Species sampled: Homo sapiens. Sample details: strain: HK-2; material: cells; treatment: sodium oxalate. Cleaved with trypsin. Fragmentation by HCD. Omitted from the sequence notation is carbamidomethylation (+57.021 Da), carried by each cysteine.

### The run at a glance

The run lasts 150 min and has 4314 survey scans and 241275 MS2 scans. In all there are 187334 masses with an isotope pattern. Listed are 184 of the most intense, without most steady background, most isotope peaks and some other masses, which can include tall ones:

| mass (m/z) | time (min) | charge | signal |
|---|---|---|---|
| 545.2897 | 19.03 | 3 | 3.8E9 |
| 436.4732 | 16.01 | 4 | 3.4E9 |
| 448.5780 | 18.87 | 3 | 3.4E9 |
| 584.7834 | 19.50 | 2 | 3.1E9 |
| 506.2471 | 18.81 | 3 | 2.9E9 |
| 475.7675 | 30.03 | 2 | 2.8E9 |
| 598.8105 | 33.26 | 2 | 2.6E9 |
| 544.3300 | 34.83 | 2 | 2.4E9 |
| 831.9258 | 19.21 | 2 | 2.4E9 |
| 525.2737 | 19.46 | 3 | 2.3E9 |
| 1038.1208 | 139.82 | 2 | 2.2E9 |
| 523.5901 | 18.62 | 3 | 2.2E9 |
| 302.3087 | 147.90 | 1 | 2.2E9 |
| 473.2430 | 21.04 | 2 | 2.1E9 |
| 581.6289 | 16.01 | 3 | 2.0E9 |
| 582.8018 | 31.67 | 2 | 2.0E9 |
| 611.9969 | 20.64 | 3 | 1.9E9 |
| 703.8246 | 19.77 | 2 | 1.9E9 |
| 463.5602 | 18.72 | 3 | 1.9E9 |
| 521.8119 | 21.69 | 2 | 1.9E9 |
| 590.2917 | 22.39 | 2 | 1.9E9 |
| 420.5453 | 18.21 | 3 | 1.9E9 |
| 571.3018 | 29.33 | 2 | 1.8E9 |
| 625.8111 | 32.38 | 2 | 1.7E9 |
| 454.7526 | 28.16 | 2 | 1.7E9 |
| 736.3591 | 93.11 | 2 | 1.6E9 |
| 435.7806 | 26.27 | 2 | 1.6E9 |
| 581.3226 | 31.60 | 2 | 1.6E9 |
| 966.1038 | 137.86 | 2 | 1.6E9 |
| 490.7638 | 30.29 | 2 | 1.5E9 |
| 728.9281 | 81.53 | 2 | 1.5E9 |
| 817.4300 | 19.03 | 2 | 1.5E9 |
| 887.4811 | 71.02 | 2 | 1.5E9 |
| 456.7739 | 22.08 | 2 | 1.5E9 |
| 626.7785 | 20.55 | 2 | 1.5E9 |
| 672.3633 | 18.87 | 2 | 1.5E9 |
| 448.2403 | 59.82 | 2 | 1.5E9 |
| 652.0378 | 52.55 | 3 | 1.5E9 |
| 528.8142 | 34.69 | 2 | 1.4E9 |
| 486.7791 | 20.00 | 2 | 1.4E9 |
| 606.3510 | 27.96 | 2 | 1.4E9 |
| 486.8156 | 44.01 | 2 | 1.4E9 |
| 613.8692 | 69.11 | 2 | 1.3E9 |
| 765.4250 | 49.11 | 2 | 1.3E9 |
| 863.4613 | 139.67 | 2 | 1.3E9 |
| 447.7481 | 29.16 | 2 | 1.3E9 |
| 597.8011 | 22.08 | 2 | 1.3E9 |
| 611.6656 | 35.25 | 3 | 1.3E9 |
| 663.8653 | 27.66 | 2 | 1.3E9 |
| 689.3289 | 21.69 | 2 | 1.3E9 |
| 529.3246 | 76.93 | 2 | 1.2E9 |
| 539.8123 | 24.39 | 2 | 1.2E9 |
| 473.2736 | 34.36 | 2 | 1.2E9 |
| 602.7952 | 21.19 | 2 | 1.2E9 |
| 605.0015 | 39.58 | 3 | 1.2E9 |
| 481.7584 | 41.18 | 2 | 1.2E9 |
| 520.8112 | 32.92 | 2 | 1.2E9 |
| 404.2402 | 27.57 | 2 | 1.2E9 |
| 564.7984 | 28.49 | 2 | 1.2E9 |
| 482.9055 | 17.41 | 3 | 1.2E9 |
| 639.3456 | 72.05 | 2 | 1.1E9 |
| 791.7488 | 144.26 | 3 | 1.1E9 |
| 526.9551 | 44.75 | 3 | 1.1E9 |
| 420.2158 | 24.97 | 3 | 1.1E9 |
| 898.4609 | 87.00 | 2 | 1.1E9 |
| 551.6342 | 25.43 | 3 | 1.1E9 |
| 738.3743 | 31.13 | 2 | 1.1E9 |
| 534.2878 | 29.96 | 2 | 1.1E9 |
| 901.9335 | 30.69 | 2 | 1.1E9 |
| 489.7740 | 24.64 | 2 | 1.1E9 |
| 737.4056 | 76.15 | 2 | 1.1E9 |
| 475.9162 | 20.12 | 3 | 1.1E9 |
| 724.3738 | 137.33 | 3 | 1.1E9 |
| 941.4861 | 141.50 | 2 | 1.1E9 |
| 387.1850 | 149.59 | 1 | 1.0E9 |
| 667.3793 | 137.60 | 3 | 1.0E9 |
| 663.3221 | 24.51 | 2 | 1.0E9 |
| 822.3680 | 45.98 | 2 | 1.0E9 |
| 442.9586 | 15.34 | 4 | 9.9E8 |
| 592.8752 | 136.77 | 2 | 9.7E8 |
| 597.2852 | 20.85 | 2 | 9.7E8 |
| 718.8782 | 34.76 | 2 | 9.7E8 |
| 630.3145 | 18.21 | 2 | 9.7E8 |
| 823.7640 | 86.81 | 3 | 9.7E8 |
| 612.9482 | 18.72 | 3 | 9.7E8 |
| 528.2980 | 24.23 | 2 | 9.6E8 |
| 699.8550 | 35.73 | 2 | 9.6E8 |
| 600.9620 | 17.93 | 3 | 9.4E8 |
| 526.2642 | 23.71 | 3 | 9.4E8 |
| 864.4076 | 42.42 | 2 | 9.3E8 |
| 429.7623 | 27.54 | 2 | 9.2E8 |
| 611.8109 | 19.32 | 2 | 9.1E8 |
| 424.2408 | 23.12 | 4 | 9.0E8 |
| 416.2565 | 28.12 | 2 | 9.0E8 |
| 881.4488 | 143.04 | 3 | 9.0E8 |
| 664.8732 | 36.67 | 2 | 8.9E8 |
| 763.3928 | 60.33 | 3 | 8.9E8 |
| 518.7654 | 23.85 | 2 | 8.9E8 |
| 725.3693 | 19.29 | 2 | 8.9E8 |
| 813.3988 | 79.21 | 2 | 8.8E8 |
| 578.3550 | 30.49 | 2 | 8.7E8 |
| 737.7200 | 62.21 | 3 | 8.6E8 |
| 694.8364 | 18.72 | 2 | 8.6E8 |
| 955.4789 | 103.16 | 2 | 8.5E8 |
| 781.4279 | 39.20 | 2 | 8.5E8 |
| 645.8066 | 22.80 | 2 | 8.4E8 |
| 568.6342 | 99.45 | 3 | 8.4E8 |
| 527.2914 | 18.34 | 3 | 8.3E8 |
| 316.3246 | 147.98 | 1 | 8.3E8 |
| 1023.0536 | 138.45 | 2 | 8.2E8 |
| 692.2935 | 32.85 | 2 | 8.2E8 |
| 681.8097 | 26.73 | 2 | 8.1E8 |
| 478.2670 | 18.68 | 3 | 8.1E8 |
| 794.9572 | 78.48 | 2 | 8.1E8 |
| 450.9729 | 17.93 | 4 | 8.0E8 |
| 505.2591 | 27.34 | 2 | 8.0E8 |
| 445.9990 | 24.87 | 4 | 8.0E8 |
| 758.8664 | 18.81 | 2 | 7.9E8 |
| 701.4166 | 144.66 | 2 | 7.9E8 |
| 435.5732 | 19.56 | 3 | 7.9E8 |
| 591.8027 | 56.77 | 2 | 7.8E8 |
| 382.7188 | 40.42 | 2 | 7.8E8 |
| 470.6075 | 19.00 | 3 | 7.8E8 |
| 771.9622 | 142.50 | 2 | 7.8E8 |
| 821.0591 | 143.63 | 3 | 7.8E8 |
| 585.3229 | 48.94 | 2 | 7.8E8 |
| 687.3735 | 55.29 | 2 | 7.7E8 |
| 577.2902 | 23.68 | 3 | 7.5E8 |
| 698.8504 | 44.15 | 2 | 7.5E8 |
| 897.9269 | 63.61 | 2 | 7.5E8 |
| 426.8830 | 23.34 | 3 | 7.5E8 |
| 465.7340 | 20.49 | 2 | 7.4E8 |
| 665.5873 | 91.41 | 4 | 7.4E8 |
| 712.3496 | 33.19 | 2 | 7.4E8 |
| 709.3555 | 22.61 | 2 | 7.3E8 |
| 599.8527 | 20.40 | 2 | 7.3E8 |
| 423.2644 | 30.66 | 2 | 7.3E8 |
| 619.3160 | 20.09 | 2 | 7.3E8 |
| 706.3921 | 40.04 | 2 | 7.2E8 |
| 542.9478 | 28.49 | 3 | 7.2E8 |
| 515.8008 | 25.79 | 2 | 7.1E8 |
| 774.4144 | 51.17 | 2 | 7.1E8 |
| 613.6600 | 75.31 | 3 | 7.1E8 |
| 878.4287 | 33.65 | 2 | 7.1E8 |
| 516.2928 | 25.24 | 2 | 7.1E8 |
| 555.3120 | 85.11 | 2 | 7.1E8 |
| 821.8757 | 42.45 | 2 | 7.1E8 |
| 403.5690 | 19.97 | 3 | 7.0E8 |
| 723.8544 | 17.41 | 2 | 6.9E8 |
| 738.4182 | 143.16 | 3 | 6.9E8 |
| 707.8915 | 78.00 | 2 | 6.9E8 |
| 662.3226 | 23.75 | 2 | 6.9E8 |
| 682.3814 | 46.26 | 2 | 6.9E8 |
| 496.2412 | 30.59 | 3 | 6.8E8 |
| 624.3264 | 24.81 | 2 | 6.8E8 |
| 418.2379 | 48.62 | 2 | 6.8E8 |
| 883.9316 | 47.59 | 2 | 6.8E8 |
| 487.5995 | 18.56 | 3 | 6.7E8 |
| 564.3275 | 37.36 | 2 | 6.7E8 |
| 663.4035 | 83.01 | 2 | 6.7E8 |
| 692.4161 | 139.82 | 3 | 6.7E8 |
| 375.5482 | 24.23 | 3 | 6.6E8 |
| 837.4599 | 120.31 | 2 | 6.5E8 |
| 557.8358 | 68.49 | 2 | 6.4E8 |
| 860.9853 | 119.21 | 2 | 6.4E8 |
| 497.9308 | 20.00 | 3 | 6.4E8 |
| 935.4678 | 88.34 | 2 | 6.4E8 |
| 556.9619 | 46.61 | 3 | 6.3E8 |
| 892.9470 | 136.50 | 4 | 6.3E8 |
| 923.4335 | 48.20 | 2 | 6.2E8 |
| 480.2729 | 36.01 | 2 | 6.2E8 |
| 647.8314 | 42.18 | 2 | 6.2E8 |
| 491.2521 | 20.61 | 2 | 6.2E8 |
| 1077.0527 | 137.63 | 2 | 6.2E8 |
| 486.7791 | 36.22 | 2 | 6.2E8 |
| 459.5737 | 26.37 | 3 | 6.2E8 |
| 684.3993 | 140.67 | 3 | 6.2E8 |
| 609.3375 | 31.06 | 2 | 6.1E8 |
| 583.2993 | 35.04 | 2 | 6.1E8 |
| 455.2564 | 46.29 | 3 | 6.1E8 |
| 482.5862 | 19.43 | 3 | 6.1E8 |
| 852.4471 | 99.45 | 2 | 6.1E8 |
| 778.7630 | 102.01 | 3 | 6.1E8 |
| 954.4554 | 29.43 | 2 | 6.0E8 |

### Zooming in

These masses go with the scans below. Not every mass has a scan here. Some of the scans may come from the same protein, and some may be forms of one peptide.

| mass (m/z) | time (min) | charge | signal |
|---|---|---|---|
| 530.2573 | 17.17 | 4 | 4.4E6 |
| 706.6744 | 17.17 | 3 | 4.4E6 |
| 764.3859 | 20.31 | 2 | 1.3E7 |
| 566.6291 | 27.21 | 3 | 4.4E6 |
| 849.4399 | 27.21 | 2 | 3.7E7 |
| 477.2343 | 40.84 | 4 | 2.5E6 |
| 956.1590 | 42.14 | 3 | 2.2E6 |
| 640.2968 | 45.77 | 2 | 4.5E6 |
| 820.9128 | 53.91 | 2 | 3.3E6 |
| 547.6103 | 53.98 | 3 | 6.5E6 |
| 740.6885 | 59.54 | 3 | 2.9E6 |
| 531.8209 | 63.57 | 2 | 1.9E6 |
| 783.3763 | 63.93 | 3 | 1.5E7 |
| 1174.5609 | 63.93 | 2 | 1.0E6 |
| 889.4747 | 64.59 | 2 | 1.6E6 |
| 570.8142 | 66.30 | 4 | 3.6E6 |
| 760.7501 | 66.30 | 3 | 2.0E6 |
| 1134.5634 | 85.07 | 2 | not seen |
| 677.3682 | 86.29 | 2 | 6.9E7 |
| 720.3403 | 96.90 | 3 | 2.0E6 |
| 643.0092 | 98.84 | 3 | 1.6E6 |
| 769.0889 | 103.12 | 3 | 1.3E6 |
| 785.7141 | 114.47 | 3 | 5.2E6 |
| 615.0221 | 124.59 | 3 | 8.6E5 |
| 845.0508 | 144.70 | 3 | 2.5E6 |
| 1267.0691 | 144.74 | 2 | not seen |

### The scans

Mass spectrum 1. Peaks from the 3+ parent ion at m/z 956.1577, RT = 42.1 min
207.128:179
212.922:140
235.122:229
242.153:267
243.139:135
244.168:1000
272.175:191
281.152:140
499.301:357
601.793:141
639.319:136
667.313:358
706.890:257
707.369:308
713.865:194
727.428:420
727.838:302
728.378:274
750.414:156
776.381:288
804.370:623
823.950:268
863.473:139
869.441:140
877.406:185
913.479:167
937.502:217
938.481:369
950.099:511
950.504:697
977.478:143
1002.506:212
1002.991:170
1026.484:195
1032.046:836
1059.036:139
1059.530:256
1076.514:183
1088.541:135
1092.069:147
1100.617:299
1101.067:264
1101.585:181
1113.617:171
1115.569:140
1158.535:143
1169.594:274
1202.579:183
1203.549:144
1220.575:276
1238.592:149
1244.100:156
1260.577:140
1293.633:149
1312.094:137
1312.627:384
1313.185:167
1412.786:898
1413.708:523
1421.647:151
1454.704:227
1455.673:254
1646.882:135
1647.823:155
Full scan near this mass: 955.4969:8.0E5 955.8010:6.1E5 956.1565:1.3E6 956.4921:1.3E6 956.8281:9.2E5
Sequences that fit:
1. ELESAHHPFTAPHPSDIHLLYTEPK | 90%
From: Aspartate--tRNA ligase, mitochondrial (DARS2, Q6PI48)
Interpreted peaks: 244.17 = y2, 1032.05 = y18^2, 804.37 = b7, 1312.63 = y23^2, 667.31 = b6, 727.84 = b13^2, 776.38 = b14^2, 1220.58 = b11, 823.95 = y14^2, 706.89 = y12^2, 1059.53 = b19^2 13C, 1454.70 = b13, 877.41 = b16^2, 1202.58 = b11-H2O, 1113.62 = y9, 750.41 = y6, 1238.59 = b22-H2O^2, 1092.07 = y19-NH3^2, 601.79 = b11-H2O^2, 1115.57 = b20^2, 1059.04 = b19^2, 863.47 = y7, 639.32 = a6, 1646.88 = y14, 243.14 = b2

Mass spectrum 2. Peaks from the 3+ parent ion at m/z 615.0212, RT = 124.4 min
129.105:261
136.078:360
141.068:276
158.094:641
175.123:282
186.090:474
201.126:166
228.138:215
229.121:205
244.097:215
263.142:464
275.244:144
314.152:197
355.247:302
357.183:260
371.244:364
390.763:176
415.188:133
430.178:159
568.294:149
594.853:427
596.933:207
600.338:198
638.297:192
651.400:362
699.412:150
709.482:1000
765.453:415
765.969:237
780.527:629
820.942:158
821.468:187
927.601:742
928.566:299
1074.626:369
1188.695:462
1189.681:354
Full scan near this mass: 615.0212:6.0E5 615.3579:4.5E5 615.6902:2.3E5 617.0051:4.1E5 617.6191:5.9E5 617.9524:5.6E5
Sequences that fit:
1. NAQDIINFFAPLKPVR | 99%
From: G-rich sequence factor 1 (GRSF1, Q12849)
Interpreted peaks: 709.48 = y6, 927.60 = y8, 158.09 = a2, 780.53 = y7, 186.09 = b2, 1188.70 = y10, 594.85 = y10^2, 765.45 = y13^2, 371.24 = y3, 651.40 = y11^2, 355.25 = y6^2, 175.12 = y1, 357.18 = internal QDI, 244.10 = internal QD, 228.14 = internal IN, 229.12 = internal DI, 314.15 = b3, 390.76 = y7^2, 201.13 = internal DI-CO, 699.41 = y12-NH3^2

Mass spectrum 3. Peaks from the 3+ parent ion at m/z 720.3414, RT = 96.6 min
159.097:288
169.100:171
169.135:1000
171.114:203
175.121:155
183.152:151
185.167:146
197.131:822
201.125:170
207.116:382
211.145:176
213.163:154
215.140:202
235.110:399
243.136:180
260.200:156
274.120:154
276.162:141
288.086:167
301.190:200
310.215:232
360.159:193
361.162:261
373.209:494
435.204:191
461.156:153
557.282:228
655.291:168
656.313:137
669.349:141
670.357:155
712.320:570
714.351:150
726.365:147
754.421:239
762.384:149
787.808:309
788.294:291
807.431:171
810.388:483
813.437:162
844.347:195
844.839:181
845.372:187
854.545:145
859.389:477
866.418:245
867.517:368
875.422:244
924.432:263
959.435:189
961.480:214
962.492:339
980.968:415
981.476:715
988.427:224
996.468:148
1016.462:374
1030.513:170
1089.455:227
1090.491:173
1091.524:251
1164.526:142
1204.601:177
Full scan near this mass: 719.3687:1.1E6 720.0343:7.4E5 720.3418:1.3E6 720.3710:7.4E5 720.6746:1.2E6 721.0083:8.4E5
Sequences that fit:
1. APVTMDSFFFGCELSGHTR | 75%
From: Nucleoplasmin-3 (NPM3, O75607), if the peptide is right
Interpreted peaks: 207.12 = y3^2, 1016.46 = y9, 557.28 = y5, 959.44 = y8, 169.10 = b2, 175.12 = y1, 670.36 = y6, 996.47 = b9, 276.16 = y2

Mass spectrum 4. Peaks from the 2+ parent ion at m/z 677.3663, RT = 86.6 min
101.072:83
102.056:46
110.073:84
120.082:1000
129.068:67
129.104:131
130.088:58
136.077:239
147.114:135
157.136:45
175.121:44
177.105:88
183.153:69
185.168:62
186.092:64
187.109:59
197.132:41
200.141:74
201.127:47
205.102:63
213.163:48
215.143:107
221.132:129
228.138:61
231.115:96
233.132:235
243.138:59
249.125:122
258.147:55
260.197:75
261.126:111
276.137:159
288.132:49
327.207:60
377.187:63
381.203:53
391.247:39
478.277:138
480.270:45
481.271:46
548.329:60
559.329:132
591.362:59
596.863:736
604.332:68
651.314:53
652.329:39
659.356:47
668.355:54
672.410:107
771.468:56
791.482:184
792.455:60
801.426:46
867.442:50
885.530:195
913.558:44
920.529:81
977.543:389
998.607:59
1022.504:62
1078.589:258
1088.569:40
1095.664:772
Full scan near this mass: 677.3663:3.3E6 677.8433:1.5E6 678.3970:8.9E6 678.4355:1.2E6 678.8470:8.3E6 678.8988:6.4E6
Sequences that fit: unidentified

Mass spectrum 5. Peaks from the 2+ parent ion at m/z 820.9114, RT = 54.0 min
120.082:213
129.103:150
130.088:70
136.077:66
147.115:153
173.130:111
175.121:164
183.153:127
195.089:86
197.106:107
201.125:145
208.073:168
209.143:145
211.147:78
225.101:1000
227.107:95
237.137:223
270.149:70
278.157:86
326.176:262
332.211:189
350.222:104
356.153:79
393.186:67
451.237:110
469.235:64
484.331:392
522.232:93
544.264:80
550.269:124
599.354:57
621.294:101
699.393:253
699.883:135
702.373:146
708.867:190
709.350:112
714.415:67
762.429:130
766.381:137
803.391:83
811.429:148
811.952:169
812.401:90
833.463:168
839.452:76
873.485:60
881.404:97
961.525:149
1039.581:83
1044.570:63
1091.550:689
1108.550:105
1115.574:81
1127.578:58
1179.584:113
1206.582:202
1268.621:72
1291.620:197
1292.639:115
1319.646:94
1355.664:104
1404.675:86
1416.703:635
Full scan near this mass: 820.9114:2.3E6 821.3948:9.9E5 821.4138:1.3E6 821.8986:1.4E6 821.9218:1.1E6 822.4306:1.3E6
Sequences that fit:
1. SHPLDPIDTVDFER | 99%
From: Glutamine--tRNA ligase (QARS1, P47897)
Interpreted peaks: 225.10 = b2, 1091.55 = y9, 1416.70 = y12, 326.18 = internal PLD, 120.08 = imm(F), 1206.58 = y10, 708.87 = y12^2, 175.12 = y1, 766.38 = y6, 550.27 = b5, 451.24 = y3, 197.11 = a2, 881.40 = y7, 1319.65 = y11, 812.40 = precursor-NH3^2

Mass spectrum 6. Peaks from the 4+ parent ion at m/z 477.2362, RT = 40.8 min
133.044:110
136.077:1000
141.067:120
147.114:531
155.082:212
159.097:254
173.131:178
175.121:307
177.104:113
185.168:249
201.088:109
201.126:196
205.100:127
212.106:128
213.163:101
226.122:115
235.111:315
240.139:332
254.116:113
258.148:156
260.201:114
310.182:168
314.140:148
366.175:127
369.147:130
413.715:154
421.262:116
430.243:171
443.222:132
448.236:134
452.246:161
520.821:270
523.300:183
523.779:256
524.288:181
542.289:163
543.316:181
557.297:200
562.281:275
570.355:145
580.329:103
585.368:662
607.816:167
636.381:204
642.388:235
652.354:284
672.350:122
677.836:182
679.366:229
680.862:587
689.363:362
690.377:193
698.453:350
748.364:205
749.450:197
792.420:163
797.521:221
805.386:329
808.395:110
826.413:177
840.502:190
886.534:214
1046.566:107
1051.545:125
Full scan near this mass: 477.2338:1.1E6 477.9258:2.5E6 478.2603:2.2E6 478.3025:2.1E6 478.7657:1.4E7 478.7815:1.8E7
Sequences that fit:
1. EAADFGTTSSLHFVHMR | 90%
From: G-rich sequence factor 1 (GRSF1, Q12849)
Interpreted peaks: 689.36 = y5, 175.12 = y1, 557.30 = y9^2, 677.84 = y12-H2O^2, 826.41 = y6, 607.82 = y10^2, 542.29 = y4, 413.72 = y6^2, 443.22 = y3, 369.15 = b4-H2O, 254.12 = b3-H2O, 201.09 = b2

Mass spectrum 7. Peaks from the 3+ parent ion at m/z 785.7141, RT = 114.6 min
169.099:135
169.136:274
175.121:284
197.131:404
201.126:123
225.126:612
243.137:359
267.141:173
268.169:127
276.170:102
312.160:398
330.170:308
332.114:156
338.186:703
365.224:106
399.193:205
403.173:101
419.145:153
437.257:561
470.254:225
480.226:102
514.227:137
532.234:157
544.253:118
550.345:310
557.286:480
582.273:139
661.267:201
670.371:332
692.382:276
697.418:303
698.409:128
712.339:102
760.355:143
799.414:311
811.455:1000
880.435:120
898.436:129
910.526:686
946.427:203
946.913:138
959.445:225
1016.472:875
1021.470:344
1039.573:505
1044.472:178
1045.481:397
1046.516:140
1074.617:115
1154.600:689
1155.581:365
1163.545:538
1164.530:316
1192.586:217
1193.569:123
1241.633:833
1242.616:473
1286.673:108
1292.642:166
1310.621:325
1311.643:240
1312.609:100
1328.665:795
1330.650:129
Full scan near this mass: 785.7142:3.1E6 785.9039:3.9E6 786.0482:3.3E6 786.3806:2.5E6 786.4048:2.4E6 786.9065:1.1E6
Sequences that fit:
1. VPAPVTMDSFFFGCELSGHTR | 99%
From: Nucleoplasmin-3 (NPM3, O75607)
Interpreted peaks: 1016.47 = y9, 1163.55 = y10, 557.29 = y5, 197.13 = b2, 312.16 = internal ELS-H2O, 670.37 = y6, 1310.62 = y11, 799.41 = y7, 330.17 = internal ELS, 175.12 = y1, 169.14 = a2, 959.45 = y8, 470.25 = y4, 1192.59 = b11, 946.43 = y16^2, 1044.47 = y18^2, 582.27 = y10^2, 898.44 = b9, 268.17 = b3, 880.44 = b9-H2O, 544.25 = internal PVTMD, 365.22 = b4, 480.23 = y8^2, 276.17 = y2

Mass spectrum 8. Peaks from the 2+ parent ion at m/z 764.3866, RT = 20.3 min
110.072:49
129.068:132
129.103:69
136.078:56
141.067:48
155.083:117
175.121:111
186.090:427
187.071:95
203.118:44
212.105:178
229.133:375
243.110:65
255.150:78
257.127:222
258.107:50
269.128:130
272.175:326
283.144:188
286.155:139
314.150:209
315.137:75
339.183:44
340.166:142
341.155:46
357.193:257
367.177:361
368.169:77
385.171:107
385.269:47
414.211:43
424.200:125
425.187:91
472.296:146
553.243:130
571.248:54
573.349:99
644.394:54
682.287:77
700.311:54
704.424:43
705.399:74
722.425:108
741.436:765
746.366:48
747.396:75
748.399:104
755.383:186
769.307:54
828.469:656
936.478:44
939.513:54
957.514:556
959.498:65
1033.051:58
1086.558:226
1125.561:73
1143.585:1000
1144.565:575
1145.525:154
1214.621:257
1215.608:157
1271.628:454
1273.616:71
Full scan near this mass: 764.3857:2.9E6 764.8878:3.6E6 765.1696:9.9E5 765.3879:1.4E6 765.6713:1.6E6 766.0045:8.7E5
Sequences that fit:
1. GAGAGAGEESPATSLPR | 99%
From: Membrane-associated progesterone receptor component 2 (PGRMC2, O15173)
Interpreted peaks: 1143.59 = y11, 741.44 = y7, 828.47 = y8, 957.51 = y9, 186.09 = b3, 229.13 = a4, 367.18 = b6-H2O, 272.18 = y2, 1214.62 = y12, 1086.56 = y10, 257.13 = b4, 314.15 = b5, 755.38 = precursor-H2O^2, 472.30 = y4, 286.16 = a5, 129.07 = b2, 553.24 = b8-H2O, 424.20 = b7-H2O, 175.12 = y1, 573.35 = y5, 255.15 = y2-NH3, 682.29 = b9-H2O, 315.14 = internal GAGE, 1125.56 = y11-H2O

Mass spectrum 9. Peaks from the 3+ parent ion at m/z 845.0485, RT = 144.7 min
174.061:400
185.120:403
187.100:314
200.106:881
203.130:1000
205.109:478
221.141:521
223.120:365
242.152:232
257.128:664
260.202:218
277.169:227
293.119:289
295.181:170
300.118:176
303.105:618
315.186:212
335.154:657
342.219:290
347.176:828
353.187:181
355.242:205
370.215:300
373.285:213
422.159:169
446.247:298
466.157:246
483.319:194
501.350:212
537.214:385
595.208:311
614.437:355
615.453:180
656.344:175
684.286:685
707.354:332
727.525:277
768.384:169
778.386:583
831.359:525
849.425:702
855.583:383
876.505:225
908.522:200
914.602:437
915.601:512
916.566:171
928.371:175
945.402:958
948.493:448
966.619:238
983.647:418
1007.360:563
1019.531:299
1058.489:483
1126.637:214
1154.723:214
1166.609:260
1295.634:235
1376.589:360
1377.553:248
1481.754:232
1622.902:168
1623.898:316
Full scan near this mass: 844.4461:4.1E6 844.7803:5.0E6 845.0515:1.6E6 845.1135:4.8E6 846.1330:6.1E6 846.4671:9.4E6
Sequences that fit:
1. AQGLPWSCTMEDVLNFFSDCR | 90%
From: G-rich sequence factor 1 (GRSF1, Q12849)
Interpreted peaks: 945.40 = y7, 200.11 = b2, 684.29 = y5, 257.13 = b3, 335.15 = y2, 831.36 = y6, 1058.49 = y8, 537.21 = y4, 1376.59 = b12, 370.22 = b4, 342.22 = a4, 353.19 = b4-NH3, 928.37 = y7-NH3

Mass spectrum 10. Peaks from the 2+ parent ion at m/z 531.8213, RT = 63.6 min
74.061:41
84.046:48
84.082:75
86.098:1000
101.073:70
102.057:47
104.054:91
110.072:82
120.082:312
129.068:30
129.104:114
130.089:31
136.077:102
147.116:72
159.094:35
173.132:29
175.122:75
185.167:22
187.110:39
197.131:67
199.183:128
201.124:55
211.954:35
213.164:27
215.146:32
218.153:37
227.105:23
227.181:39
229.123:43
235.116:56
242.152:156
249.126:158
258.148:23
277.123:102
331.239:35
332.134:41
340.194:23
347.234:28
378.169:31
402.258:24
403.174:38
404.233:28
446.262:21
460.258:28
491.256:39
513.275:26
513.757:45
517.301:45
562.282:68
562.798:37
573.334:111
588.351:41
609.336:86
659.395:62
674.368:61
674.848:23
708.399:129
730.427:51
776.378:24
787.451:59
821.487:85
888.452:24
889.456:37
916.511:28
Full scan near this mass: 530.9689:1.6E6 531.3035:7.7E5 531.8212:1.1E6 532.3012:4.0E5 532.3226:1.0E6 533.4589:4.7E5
Sequences that fit:
1. GALLVYDIAK | 99%
From: Ras-related protein Rab-11B (RAB11B, Q15907) (or a close relative)
Interpreted peaks: 86.10 = imm(L/I), 242.15 = b3, 708.40 = y6, 199.18 = internal LL-CO, 129.10 = y1-H2O, 136.08 = imm(Y), 609.34 = y5, 821.49 = y7, 84.08 = imm(K-NH3), 147.12 = y1, 101.07 = a2, 201.12 = y2-NH3, 229.12 = internal DI, 227.18 = internal LL, 491.26 = internal LVYD, 218.15 = y2, 331.24 = y3, 130.09 = y1-NH3, 378.17 = internal VYD, 129.07 = b2, 916.51 = b9, 213.16 = internal LV, 185.17 = internal LV-CO, 446.26 = y4

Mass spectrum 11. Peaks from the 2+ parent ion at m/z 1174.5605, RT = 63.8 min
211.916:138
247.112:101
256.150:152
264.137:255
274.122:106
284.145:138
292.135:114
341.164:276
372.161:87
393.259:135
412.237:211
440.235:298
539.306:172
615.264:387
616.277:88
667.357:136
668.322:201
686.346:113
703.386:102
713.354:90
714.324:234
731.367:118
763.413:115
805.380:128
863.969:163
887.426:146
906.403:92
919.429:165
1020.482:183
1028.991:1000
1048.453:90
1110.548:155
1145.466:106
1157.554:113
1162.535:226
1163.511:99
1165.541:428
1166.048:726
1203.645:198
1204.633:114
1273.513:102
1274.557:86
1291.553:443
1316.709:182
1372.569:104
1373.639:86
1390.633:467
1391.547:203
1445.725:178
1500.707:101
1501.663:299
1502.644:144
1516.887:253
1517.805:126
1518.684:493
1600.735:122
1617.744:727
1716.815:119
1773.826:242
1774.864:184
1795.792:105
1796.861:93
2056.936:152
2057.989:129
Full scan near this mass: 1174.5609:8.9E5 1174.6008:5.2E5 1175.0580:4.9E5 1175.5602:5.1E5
Sequences that fit:
1. QYPWGVVQVENENHCDFVK | 99%
From: Septin-10 (SEPTIN10, Q9P0V9) (or a close relative)
Interpreted peaks: 1028.99 = y17^2, 1617.74 = y13, 1166.05 = precursor-NH3^2, 1518.68 = y12, 1390.63 = y11, 1291.55 = y10, 1165.54 = precursor-H2O^2, 615.26 = b5-NH3, 1501.66 = y12-NH3, 440.24 = internal PWGV, 341.16 = internal PWG, 264.14 = a2, 1773.83 = y15, 714.32 = b6-NH3, 668.32 = y5, 1020.48 = y17-NH3^2, 539.31 = internal PWGVV, 919.43 = y7, 2056.94 = y17, 256.15 = internal PW-CO, 887.43 = y15^2, 284.15 = internal PW, 393.26 = y3, 805.38 = y6, 1600.74 = y13-NH3, 1716.82 = y14, 731.37 = b6, 292.14 = b2, 274.12 = b2-H2O, 1145.47 = y9-NH3, 1372.57 = y11-H2O, 1273.51 = y10-H2O, 1048.45 = y8, 713.35 = b6-H2O, 372.16 = b3-NH3

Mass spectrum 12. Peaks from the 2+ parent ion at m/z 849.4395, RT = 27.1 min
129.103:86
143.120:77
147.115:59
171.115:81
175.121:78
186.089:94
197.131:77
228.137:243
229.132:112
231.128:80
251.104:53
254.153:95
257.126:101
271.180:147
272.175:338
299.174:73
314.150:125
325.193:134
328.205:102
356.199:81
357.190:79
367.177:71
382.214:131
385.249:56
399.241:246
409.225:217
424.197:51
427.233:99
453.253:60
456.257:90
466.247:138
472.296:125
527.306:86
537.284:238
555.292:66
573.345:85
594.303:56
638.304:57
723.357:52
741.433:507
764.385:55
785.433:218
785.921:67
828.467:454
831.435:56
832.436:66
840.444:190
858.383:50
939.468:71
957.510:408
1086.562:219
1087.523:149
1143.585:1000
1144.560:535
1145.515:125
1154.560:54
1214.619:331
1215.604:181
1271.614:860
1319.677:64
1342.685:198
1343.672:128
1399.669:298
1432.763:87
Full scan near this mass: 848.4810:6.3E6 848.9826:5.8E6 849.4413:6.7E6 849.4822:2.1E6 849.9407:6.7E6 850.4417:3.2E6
Against scan 8, this peptide measures about 170.11 Da heavier. The peaks in common include scan 8's y4, y5, y7, y8, y9, y10, y11 and y12. Moved by the same mass: that scan's b2 to 299.17 (b4 here), b3 to 356.20 (b5 here), b4 to 427.23 (b6 here).
Sequences that fit:
1. GLGAGAGAGEESPATSLPR | 99%
From: Membrane-associated progesterone receptor component 2 (PGRMC2, O15173)
Interpreted peaks: 1143.59 = y11, 1271.61 = y13, 741.43 = y7, 828.47 = y8, 957.51 = y9, 272.18 = y2, 1214.62 = y12, 1399.67 = y15, 399.24 = a6, 228.14 = b3, 537.28 = b8-H2O, 1086.56 = y10, 409.23 = b6-H2O, 1342.69 = y14, 840.44 = precursor-H2O^2, 271.18 = a4, 466.25 = b7-H2O, 472.30 = y4, 257.13 = internal GAGA, 427.23 = b6, 186.09 = internal GAG, 573.35 = y5, 171.12 = b2, 356.20 = b5, 175.12 = y1, 143.12 = a2, 299.17 = b4, 555.29 = b8, 594.30 = b9-H2O, 764.39 = y17^2, 723.36 = b10-H2O

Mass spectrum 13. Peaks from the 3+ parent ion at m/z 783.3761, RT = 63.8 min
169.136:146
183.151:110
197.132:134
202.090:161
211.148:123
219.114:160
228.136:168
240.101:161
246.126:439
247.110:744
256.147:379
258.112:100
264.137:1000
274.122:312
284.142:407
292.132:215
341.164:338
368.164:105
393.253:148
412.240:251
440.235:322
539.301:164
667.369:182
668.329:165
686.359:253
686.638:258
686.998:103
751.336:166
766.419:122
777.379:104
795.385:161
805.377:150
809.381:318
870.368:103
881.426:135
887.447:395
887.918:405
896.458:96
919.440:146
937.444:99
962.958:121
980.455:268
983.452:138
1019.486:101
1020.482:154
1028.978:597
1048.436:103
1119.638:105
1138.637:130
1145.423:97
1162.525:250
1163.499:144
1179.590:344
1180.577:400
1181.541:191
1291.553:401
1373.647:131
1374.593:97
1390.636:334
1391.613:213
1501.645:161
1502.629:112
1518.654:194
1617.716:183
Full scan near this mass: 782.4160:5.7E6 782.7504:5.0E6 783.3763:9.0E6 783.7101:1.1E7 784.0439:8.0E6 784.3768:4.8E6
The same neutral mass as scan 11, in a different charge state and at about the same time. The peaks in common include scan 11's y3, y6, y8, y10, y11, y12, y13 and y17^2.
Sequences that fit:
1. QYPWGVVQVENENHCDFVK | 90%
From: Septin-10 (SEPTIN10, Q9P0V9) (or a close relative)
Interpreted peaks: 264.14 = a2, 1028.98 = y17^2, 246.13 = y4-NH3^2, 1291.55 = y10, 341.16 = internal PWG, 1390.64 = y11, 440.24 = internal PWGV, 809.38 = y13^2, 274.12 = b2-H2O, 980.46 = y16^2, 1162.53 = y9, 292.13 = b2, 1518.65 = y12, 1617.72 = y13, 751.34 = y12-NH3^2, 539.30 = internal PWGVV, 1501.65 = y12-NH3, 1020.48 = y17-NH3^2, 805.38 = y6, 393.25 = y3, 197.13 = y3^2, 777.38 = precursor-H2O^3, 1048.44 = y8

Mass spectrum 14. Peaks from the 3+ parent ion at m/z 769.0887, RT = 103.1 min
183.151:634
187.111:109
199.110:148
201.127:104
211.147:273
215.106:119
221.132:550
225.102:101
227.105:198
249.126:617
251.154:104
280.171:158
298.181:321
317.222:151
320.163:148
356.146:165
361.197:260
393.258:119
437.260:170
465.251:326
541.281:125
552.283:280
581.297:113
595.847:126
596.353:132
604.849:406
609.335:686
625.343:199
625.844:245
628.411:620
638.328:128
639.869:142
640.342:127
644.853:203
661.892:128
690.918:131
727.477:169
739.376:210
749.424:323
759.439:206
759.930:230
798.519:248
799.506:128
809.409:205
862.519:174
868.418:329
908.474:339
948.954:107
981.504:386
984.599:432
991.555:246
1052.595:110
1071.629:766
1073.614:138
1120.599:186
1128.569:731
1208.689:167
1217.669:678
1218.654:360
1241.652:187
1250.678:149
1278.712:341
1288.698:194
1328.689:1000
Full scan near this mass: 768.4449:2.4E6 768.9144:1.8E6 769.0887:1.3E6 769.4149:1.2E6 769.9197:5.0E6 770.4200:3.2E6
Sequences that fit:
1. GIMQLVGQAEPESVLLVHGEAK | 60%
From: Integrator complex subunit 11 (INTS11, Q5TA45), if the peptide is right
Interpreted peaks: 1278.71 = y12, 625.34 = b6-NH3, 639.87 = y12^2, 640.34 = y6, 541.28 = y5, 1052.60 = y10, 201.13 = y2-NH3
Probable second peptide in the scan: TFAPEEISAMVLTK, 2+, precursor 768.92. Ions: 249.13 = b2, 320.16 = b3, 749.42 = y7, 991.56 = y9, 1120.60 = y10

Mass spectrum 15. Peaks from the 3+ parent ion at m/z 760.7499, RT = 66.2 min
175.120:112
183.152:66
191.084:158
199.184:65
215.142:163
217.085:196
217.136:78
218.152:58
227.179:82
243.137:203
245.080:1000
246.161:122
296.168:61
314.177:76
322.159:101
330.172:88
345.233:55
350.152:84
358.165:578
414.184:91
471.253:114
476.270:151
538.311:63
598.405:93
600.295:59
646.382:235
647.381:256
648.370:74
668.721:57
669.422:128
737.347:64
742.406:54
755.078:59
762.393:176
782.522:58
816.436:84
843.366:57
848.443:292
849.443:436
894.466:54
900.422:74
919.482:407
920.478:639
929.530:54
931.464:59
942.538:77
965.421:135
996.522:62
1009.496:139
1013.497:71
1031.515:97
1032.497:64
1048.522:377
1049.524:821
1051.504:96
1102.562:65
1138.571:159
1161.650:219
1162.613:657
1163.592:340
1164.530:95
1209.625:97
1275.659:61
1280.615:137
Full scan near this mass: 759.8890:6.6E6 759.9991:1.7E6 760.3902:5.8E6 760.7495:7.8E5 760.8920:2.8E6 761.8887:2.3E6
Sequences that fit:
1. EFHQAGKPIGLCCIAPVLAAK | 90%
From: Glutamine amidotransferase-like class 1 domain-containing protein 3, mitochondrial (GATD3, P0DPI2)
Interpreted peaks: 1048.52 = b10-NH3, 669.42 = y7, 598.41 = y6, 414.18 = b3, 942.54 = y9, 1102.56 = y10, 996.52 = b18^2, 755.08 = precursor-NH3^3, 931.46 = b17-NH3^2, 782.52 = y8, 218.15 = y2

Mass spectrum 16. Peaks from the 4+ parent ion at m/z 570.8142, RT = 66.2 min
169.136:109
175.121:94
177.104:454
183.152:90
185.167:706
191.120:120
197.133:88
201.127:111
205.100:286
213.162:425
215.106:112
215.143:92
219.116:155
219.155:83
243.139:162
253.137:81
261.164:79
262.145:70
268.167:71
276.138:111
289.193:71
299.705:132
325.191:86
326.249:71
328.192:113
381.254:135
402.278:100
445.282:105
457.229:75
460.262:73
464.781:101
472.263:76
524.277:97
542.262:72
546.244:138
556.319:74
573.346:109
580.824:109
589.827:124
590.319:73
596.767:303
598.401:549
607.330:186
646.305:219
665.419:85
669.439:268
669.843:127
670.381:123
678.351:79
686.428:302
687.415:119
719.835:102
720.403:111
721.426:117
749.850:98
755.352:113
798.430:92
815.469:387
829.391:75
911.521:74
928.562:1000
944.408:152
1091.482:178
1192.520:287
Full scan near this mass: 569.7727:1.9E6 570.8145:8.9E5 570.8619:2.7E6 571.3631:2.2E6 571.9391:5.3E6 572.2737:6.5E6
Sequences that fit:
1. EFHQAGKPIGLCCIAPVLAAK | 90%
From: Glutamine amidotransferase-like class 1 domain-containing protein 3, mitochondrial (GATD3, P0DPI2)
Interpreted peaks: 598.40 = y6, 669.44 = y7, 299.71 = y6^2, 669.84 = b12^2, 589.83 = b11^2, 201.13 = y2-NH3, 580.82 = b11-H2O^2, 402.28 = y4, 749.85 = b13^2, 524.28 = b10-H2O^2, 289.19 = y3

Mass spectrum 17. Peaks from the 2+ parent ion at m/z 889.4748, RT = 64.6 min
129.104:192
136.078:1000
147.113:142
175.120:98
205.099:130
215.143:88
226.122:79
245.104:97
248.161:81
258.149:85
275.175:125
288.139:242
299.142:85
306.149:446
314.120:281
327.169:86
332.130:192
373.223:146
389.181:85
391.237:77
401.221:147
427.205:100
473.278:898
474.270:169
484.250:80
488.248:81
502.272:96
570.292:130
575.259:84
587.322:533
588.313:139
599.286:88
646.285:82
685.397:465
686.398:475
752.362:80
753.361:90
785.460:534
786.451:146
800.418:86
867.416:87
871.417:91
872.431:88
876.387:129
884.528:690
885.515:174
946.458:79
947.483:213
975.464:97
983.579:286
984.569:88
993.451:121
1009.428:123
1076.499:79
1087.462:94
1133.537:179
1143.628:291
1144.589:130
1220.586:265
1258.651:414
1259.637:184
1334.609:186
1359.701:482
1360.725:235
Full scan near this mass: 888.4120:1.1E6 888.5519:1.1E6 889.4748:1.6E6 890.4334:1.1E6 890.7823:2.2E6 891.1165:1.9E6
Sequences that fit:
1. FGTLTDCVVVVNPQTK | 99%
From: Heterogeneous nuclear ribonucleoprotein A0 (HNRNPA0, Q13151)
Interpreted peaks: 473.28 = y4, 884.53 = y8, 785.46 = y7, 587.32 = y5, 1359.70 = y12, 686.40 = y6, 306.15 = b3, 1258.65 = y11, 1143.63 = y10, 983.58 = y9, 288.14 = b3-H2O, 129.10 = y1-H2O, 401.22 = b4-H2O, 147.11 = y1, 570.29 = y5-NH3, 205.10 = b2, 876.39 = b8-H2O, 975.46 = b9-H2O, 502.27 = b5-H2O, 215.14 = internal TL, 327.17 = internal PQT, 248.16 = y2, 226.12 = internal PQ

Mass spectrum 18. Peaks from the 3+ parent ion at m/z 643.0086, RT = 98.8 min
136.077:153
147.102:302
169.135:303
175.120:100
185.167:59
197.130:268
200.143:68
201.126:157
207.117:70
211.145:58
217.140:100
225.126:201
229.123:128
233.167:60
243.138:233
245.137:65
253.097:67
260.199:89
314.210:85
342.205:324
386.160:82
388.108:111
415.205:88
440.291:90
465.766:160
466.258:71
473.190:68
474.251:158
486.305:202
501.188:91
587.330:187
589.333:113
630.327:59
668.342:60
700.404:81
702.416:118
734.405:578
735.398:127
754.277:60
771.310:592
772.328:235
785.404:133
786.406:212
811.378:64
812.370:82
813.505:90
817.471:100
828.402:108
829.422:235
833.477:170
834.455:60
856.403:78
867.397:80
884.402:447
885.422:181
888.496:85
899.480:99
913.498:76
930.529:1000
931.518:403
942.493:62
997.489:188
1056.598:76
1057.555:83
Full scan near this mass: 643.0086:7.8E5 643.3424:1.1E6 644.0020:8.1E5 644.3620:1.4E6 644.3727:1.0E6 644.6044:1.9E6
Sequences that fit:
1. DHFNQEILPVFLNANR | 99%
From: Aspartate--tRNA ligase, mitochondrial (DARS2, Q6PI48)
Interpreted peaks: 930.53 = y8, 771.31 = b6, 734.41 = y6, 884.40 = b7, 997.49 = b8, 587.33 = y5, 833.48 = y7, 465.77 = y8^2, 474.25 = y4, 175.12 = y1, 386.16 = b6^2, 856.40 = a7, 913.50 = y8-NH3, 253.10 = b2, 754.28 = b6-NH3

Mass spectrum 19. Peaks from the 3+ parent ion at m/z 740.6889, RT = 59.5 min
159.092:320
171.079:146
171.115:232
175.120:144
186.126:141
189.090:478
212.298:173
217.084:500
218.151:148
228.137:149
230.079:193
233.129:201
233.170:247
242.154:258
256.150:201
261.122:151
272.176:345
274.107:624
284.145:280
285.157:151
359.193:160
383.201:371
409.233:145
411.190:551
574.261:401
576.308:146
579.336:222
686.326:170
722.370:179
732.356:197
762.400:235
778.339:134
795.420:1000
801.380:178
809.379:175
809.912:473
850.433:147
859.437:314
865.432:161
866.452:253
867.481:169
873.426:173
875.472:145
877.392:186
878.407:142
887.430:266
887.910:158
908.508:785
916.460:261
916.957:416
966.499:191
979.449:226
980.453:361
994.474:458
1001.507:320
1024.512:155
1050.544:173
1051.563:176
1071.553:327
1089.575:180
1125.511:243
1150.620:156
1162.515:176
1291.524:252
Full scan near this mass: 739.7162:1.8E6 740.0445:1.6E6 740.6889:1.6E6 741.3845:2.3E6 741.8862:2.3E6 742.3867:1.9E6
Relative to scan 13, the neutral mass is about 128.06 Da lighter. Recurring here: that scan's y9, y10, y13^2 and y16^2.
Sequences that fit:
1. YPWGVVQVENENHCDFVK | 55%
From: Septin-10 (SEPTIN10, Q9P0V9) (or a close relative), if the peptide is right
Interpreted peaks: 980.45 = y16^2, 159.09 = imm(W), 887.43 = y15^2, 1291.52 = y10, 233.13 = a2, 1162.52 = y9, 809.38 = y13^2, 686.33 = y17^3, 261.12 = b2, 878.41 = y15-H2O^2

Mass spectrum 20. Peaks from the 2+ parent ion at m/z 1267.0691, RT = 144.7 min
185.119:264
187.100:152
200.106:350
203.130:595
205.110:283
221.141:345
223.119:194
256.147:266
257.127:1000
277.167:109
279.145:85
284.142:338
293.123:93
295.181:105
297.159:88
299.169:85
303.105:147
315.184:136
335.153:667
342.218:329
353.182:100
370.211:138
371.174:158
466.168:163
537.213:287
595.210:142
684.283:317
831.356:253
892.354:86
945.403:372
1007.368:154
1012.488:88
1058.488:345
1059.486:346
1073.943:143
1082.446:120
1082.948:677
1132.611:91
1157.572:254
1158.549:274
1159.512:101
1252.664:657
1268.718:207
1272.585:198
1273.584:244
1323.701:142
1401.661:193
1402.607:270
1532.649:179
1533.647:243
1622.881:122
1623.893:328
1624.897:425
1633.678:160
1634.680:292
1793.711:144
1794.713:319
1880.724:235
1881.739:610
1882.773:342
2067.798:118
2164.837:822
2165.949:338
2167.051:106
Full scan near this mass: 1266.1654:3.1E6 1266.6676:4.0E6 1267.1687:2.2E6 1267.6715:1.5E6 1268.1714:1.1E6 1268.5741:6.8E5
The same neutral mass as scan 9, at another charge and at about the same time. Shared peaks include scan 9's b3, b4, y2, y4, y5, y6, y7 and y8.
Sequences that fit:
1. AQGLPWSCTMEDVLNFFSDCR | 99%
From: G-rich sequence factor 1 (GRSF1, Q12849)
Interpreted peaks: 257.13 = b3, 335.15 = y2, 945.40 = y7, 200.11 = b2, 1059.49 = y8 13C, 1058.49 = y8, 342.22 = a4, 684.28 = y5, 1634.68 = y13 13C, 537.21 = y4, 1157.57 = y9, 831.36 = y6, 1273.58 = y10 13C, 1533.65 = y12 13C, 1880.72 = y15, 1272.59 = y10, 1532.65 = y12, 1633.68 = y13, 371.17 = internal PWS, 1793.71 = y14, 1073.94 = y17-NH3^2, 370.21 = b4, 1082.45 = y17^2, 353.18 = b4-NH3

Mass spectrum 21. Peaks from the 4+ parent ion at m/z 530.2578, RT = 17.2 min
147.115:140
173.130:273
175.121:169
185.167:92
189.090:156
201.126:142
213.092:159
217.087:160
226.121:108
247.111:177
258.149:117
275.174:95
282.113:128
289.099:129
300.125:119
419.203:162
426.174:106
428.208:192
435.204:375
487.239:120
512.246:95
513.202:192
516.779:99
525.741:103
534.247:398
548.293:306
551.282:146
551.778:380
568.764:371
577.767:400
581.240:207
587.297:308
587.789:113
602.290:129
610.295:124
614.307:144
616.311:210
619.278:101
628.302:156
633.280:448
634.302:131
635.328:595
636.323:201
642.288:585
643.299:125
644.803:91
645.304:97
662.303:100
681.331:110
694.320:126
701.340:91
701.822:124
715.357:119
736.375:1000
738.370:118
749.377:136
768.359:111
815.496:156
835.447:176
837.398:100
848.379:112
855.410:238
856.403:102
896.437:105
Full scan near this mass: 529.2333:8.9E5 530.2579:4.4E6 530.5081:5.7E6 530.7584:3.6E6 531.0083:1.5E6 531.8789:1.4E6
Sequences that fit:
1. KSEAGHASSPDSEVTSLCQK | 99%
From: Zinc finger CCHC domain-containing protein 8 (ZCCHC8, Q6NZY4)
Interpreted peaks: 736.38 = y6, 635.33 = y5, 642.29 = b13^2, 633.28 = b13-H2O^2, 577.77 = b12^2, 534.25 = b11^2, 435.20 = y3, 568.76 = b12-H2O^2, 548.29 = y4, 173.13 = internal VT-CO, 855.41 = b9, 428.21 = b9^2, 835.45 = y7, 419.20 = b9-H2O^2, 213.09 = internal PD, 189.09 = internal TS, 201.13 = internal VT, 147.12 = y1, 289.10 = internal CQ, 282.11 = internal SPD-H2O, 610.30 = b6, 300.13 = internal SPD, 258.15 = y2-NH3, 768.36 = b8, 681.33 = b7, 525.74 = b11-NH3^2, 837.40 = b9-H2O, 275.17 = y2

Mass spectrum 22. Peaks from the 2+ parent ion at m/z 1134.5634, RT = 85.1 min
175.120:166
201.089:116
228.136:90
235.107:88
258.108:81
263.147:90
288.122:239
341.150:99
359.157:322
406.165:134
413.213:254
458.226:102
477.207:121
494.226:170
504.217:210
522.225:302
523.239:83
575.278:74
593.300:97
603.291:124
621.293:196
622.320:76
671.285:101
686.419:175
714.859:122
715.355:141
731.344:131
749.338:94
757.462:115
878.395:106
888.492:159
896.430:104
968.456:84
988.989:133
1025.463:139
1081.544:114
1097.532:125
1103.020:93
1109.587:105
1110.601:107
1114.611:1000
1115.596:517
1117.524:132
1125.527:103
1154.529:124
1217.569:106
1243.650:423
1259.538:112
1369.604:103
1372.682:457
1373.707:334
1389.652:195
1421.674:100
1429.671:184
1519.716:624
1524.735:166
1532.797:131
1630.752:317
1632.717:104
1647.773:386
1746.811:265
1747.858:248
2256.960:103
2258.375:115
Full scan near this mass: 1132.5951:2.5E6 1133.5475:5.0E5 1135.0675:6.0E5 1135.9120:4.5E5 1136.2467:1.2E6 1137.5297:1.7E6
Sequences that fit:
1. TGEAYVQFEEPEMANQALLK | 99%
From: G-rich sequence factor 1 (GRSF1, Q12849)
Interpreted peaks: 1114.61 = y10, 1519.72 = y13, 1372.68 = y12, 1243.65 = y11, 1647.77 = y14, 359.16 = b4, 1630.75 = y14-NH3, 522.23 = b5, 288.12 = b3, 504.22 = b5-H2O, 621.29 = b6, 686.42 = y6, 494.23 = a5, 888.49 = y8, 1025.46 = b9, 406.17 = internal FEE, 731.34 = b7-H2O, 201.09 = internal EA, 757.46 = y7, 878.40 = b8-H2O, 896.43 = b8, 1125.53 = precursor-H2O^2, 671.29 = internal PEMANQ, 341.15 = b4-H2O, 749.34 = b7, 228.14 = internal VQ, 235.11 = internal AY, 258.11 = internal GEA, 622.32 = y11^2

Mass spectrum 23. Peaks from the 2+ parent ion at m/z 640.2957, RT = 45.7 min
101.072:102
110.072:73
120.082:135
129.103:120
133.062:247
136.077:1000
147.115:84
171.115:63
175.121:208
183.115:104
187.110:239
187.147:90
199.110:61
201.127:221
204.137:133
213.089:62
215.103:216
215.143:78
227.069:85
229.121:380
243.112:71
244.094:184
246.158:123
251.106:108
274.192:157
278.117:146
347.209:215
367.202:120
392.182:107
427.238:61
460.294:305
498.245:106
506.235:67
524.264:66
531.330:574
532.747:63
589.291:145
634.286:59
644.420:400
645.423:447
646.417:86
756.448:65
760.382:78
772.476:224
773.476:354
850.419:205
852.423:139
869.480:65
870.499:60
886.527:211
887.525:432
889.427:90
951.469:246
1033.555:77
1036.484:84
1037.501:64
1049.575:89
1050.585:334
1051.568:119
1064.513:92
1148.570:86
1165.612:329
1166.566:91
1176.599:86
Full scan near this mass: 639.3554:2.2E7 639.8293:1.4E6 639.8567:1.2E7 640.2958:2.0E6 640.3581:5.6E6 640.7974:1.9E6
Sequences that fit:
1. DQFEYVMYGK | 95%
From: DNA-directed RNA polymerases I, II, and III subunit RPABC3 (POLR2H, P52434)
Interpreted peaks: 136.08 = imm(Y), 187.11 = y2-NH3, 244.09 = b2, 120.08 = imm(F), 204.14 = y2, 129.10 = y1-H2O, 367.20 = y3, 498.25 = y4, 101.07 = imm(Q), 889.43 = y7, 227.07 = b2-NH3, 147.12 = y1, 1036.48 = y8, 760.38 = y6

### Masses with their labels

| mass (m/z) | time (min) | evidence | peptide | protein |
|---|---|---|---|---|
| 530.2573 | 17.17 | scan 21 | KSEAGHASSPDSEVTSLCQK | ZCCHC8 |
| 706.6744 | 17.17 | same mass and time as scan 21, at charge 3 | KSEAGHASSPDSEVTSLCQK | ZCCHC8 |
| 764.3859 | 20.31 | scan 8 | GAGAGAGEESPATSLPR | PGRMC2 |
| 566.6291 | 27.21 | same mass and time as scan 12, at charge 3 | GLGAGAGAGEESPATSLPR | PGRMC2 |
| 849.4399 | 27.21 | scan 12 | GLGAGAGAGEESPATSLPR | PGRMC2 |
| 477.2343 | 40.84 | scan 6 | EAADFGTTSSLHFVHMR | GRSF1 |
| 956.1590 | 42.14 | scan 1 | ELESAHHPFTAPHPSDIHLLYTEPK | DARS2 |
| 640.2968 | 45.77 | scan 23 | DQFEYVMYGK | POLR2H |
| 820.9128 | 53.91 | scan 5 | SHPLDPIDTVDFER | QARS1 |
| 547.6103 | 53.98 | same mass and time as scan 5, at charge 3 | SHPLDPIDTVDFER | QARS1 |
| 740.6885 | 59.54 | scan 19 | YPWGVVQVENENHCDFVK (uncertain) | SEPTIN10 (or a close relative), if the peptide is right |
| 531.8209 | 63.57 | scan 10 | GALLVYDIAK | RAB11B (or a close relative) |
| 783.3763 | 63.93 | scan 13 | QYPWGVVQVENENHCDFVK | SEPTIN10 (or a close relative) |
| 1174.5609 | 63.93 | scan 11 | QYPWGVVQVENENHCDFVK | SEPTIN10 (or a close relative) |
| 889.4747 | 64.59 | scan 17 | FGTLTDCVVVVNPQTK | HNRNPA0 |
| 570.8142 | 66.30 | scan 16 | EFHQAGKPIGLCCIAPVLAAK | GATD3 |
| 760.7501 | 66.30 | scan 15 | EFHQAGKPIGLCCIAPVLAAK | GATD3 |
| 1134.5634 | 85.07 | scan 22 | TGEAYVQFEEPEMANQALLK | GRSF1 |
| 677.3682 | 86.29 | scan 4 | unknown | - |
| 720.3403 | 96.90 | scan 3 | APVTMDSFFFGCELSGHTR (uncertain) | NPM3, if the peptide is right |
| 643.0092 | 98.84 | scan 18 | DHFNQEILPVFLNANR | DARS2 |
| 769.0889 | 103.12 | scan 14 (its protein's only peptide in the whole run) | GIMQLVGQAEPESVLLVHGEAK (uncertain) | INTS11, if the peptide is right (rests on one peptide) |
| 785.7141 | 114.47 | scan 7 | VPAPVTMDSFFFGCELSGHTR | NPM3 |
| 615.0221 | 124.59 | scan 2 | NAQDIINFFAPLKPVR | GRSF1 |
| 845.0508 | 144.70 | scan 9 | AQGLPWSCTMEDVLNFFSDCR | GRSF1 |
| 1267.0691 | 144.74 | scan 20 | AQGLPWSCTMEDVLNFFSDCR | GRSF1 |

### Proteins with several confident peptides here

- Scans 1 and 18: 2 peptides of Aspartate--tRNA ligase, mitochondrial (DARS2, Q6PI48). These scans cover residues 393-408 and 496-520 of its 645 residues.
- Scans 2, 6, 9, 20 and 22: 4 peptides of G-rich sequence factor 1 (GRSF1, Q12849). These scans cover residues 154-174, 290-309, 390-406 and 413-428 of its 480 residues.
- Scans 8 and 12: 2 peptides of Membrane-associated progesterone receptor component 2 (PGRMC2, O15173). These scans cover residues 79-97 of its 223 residues.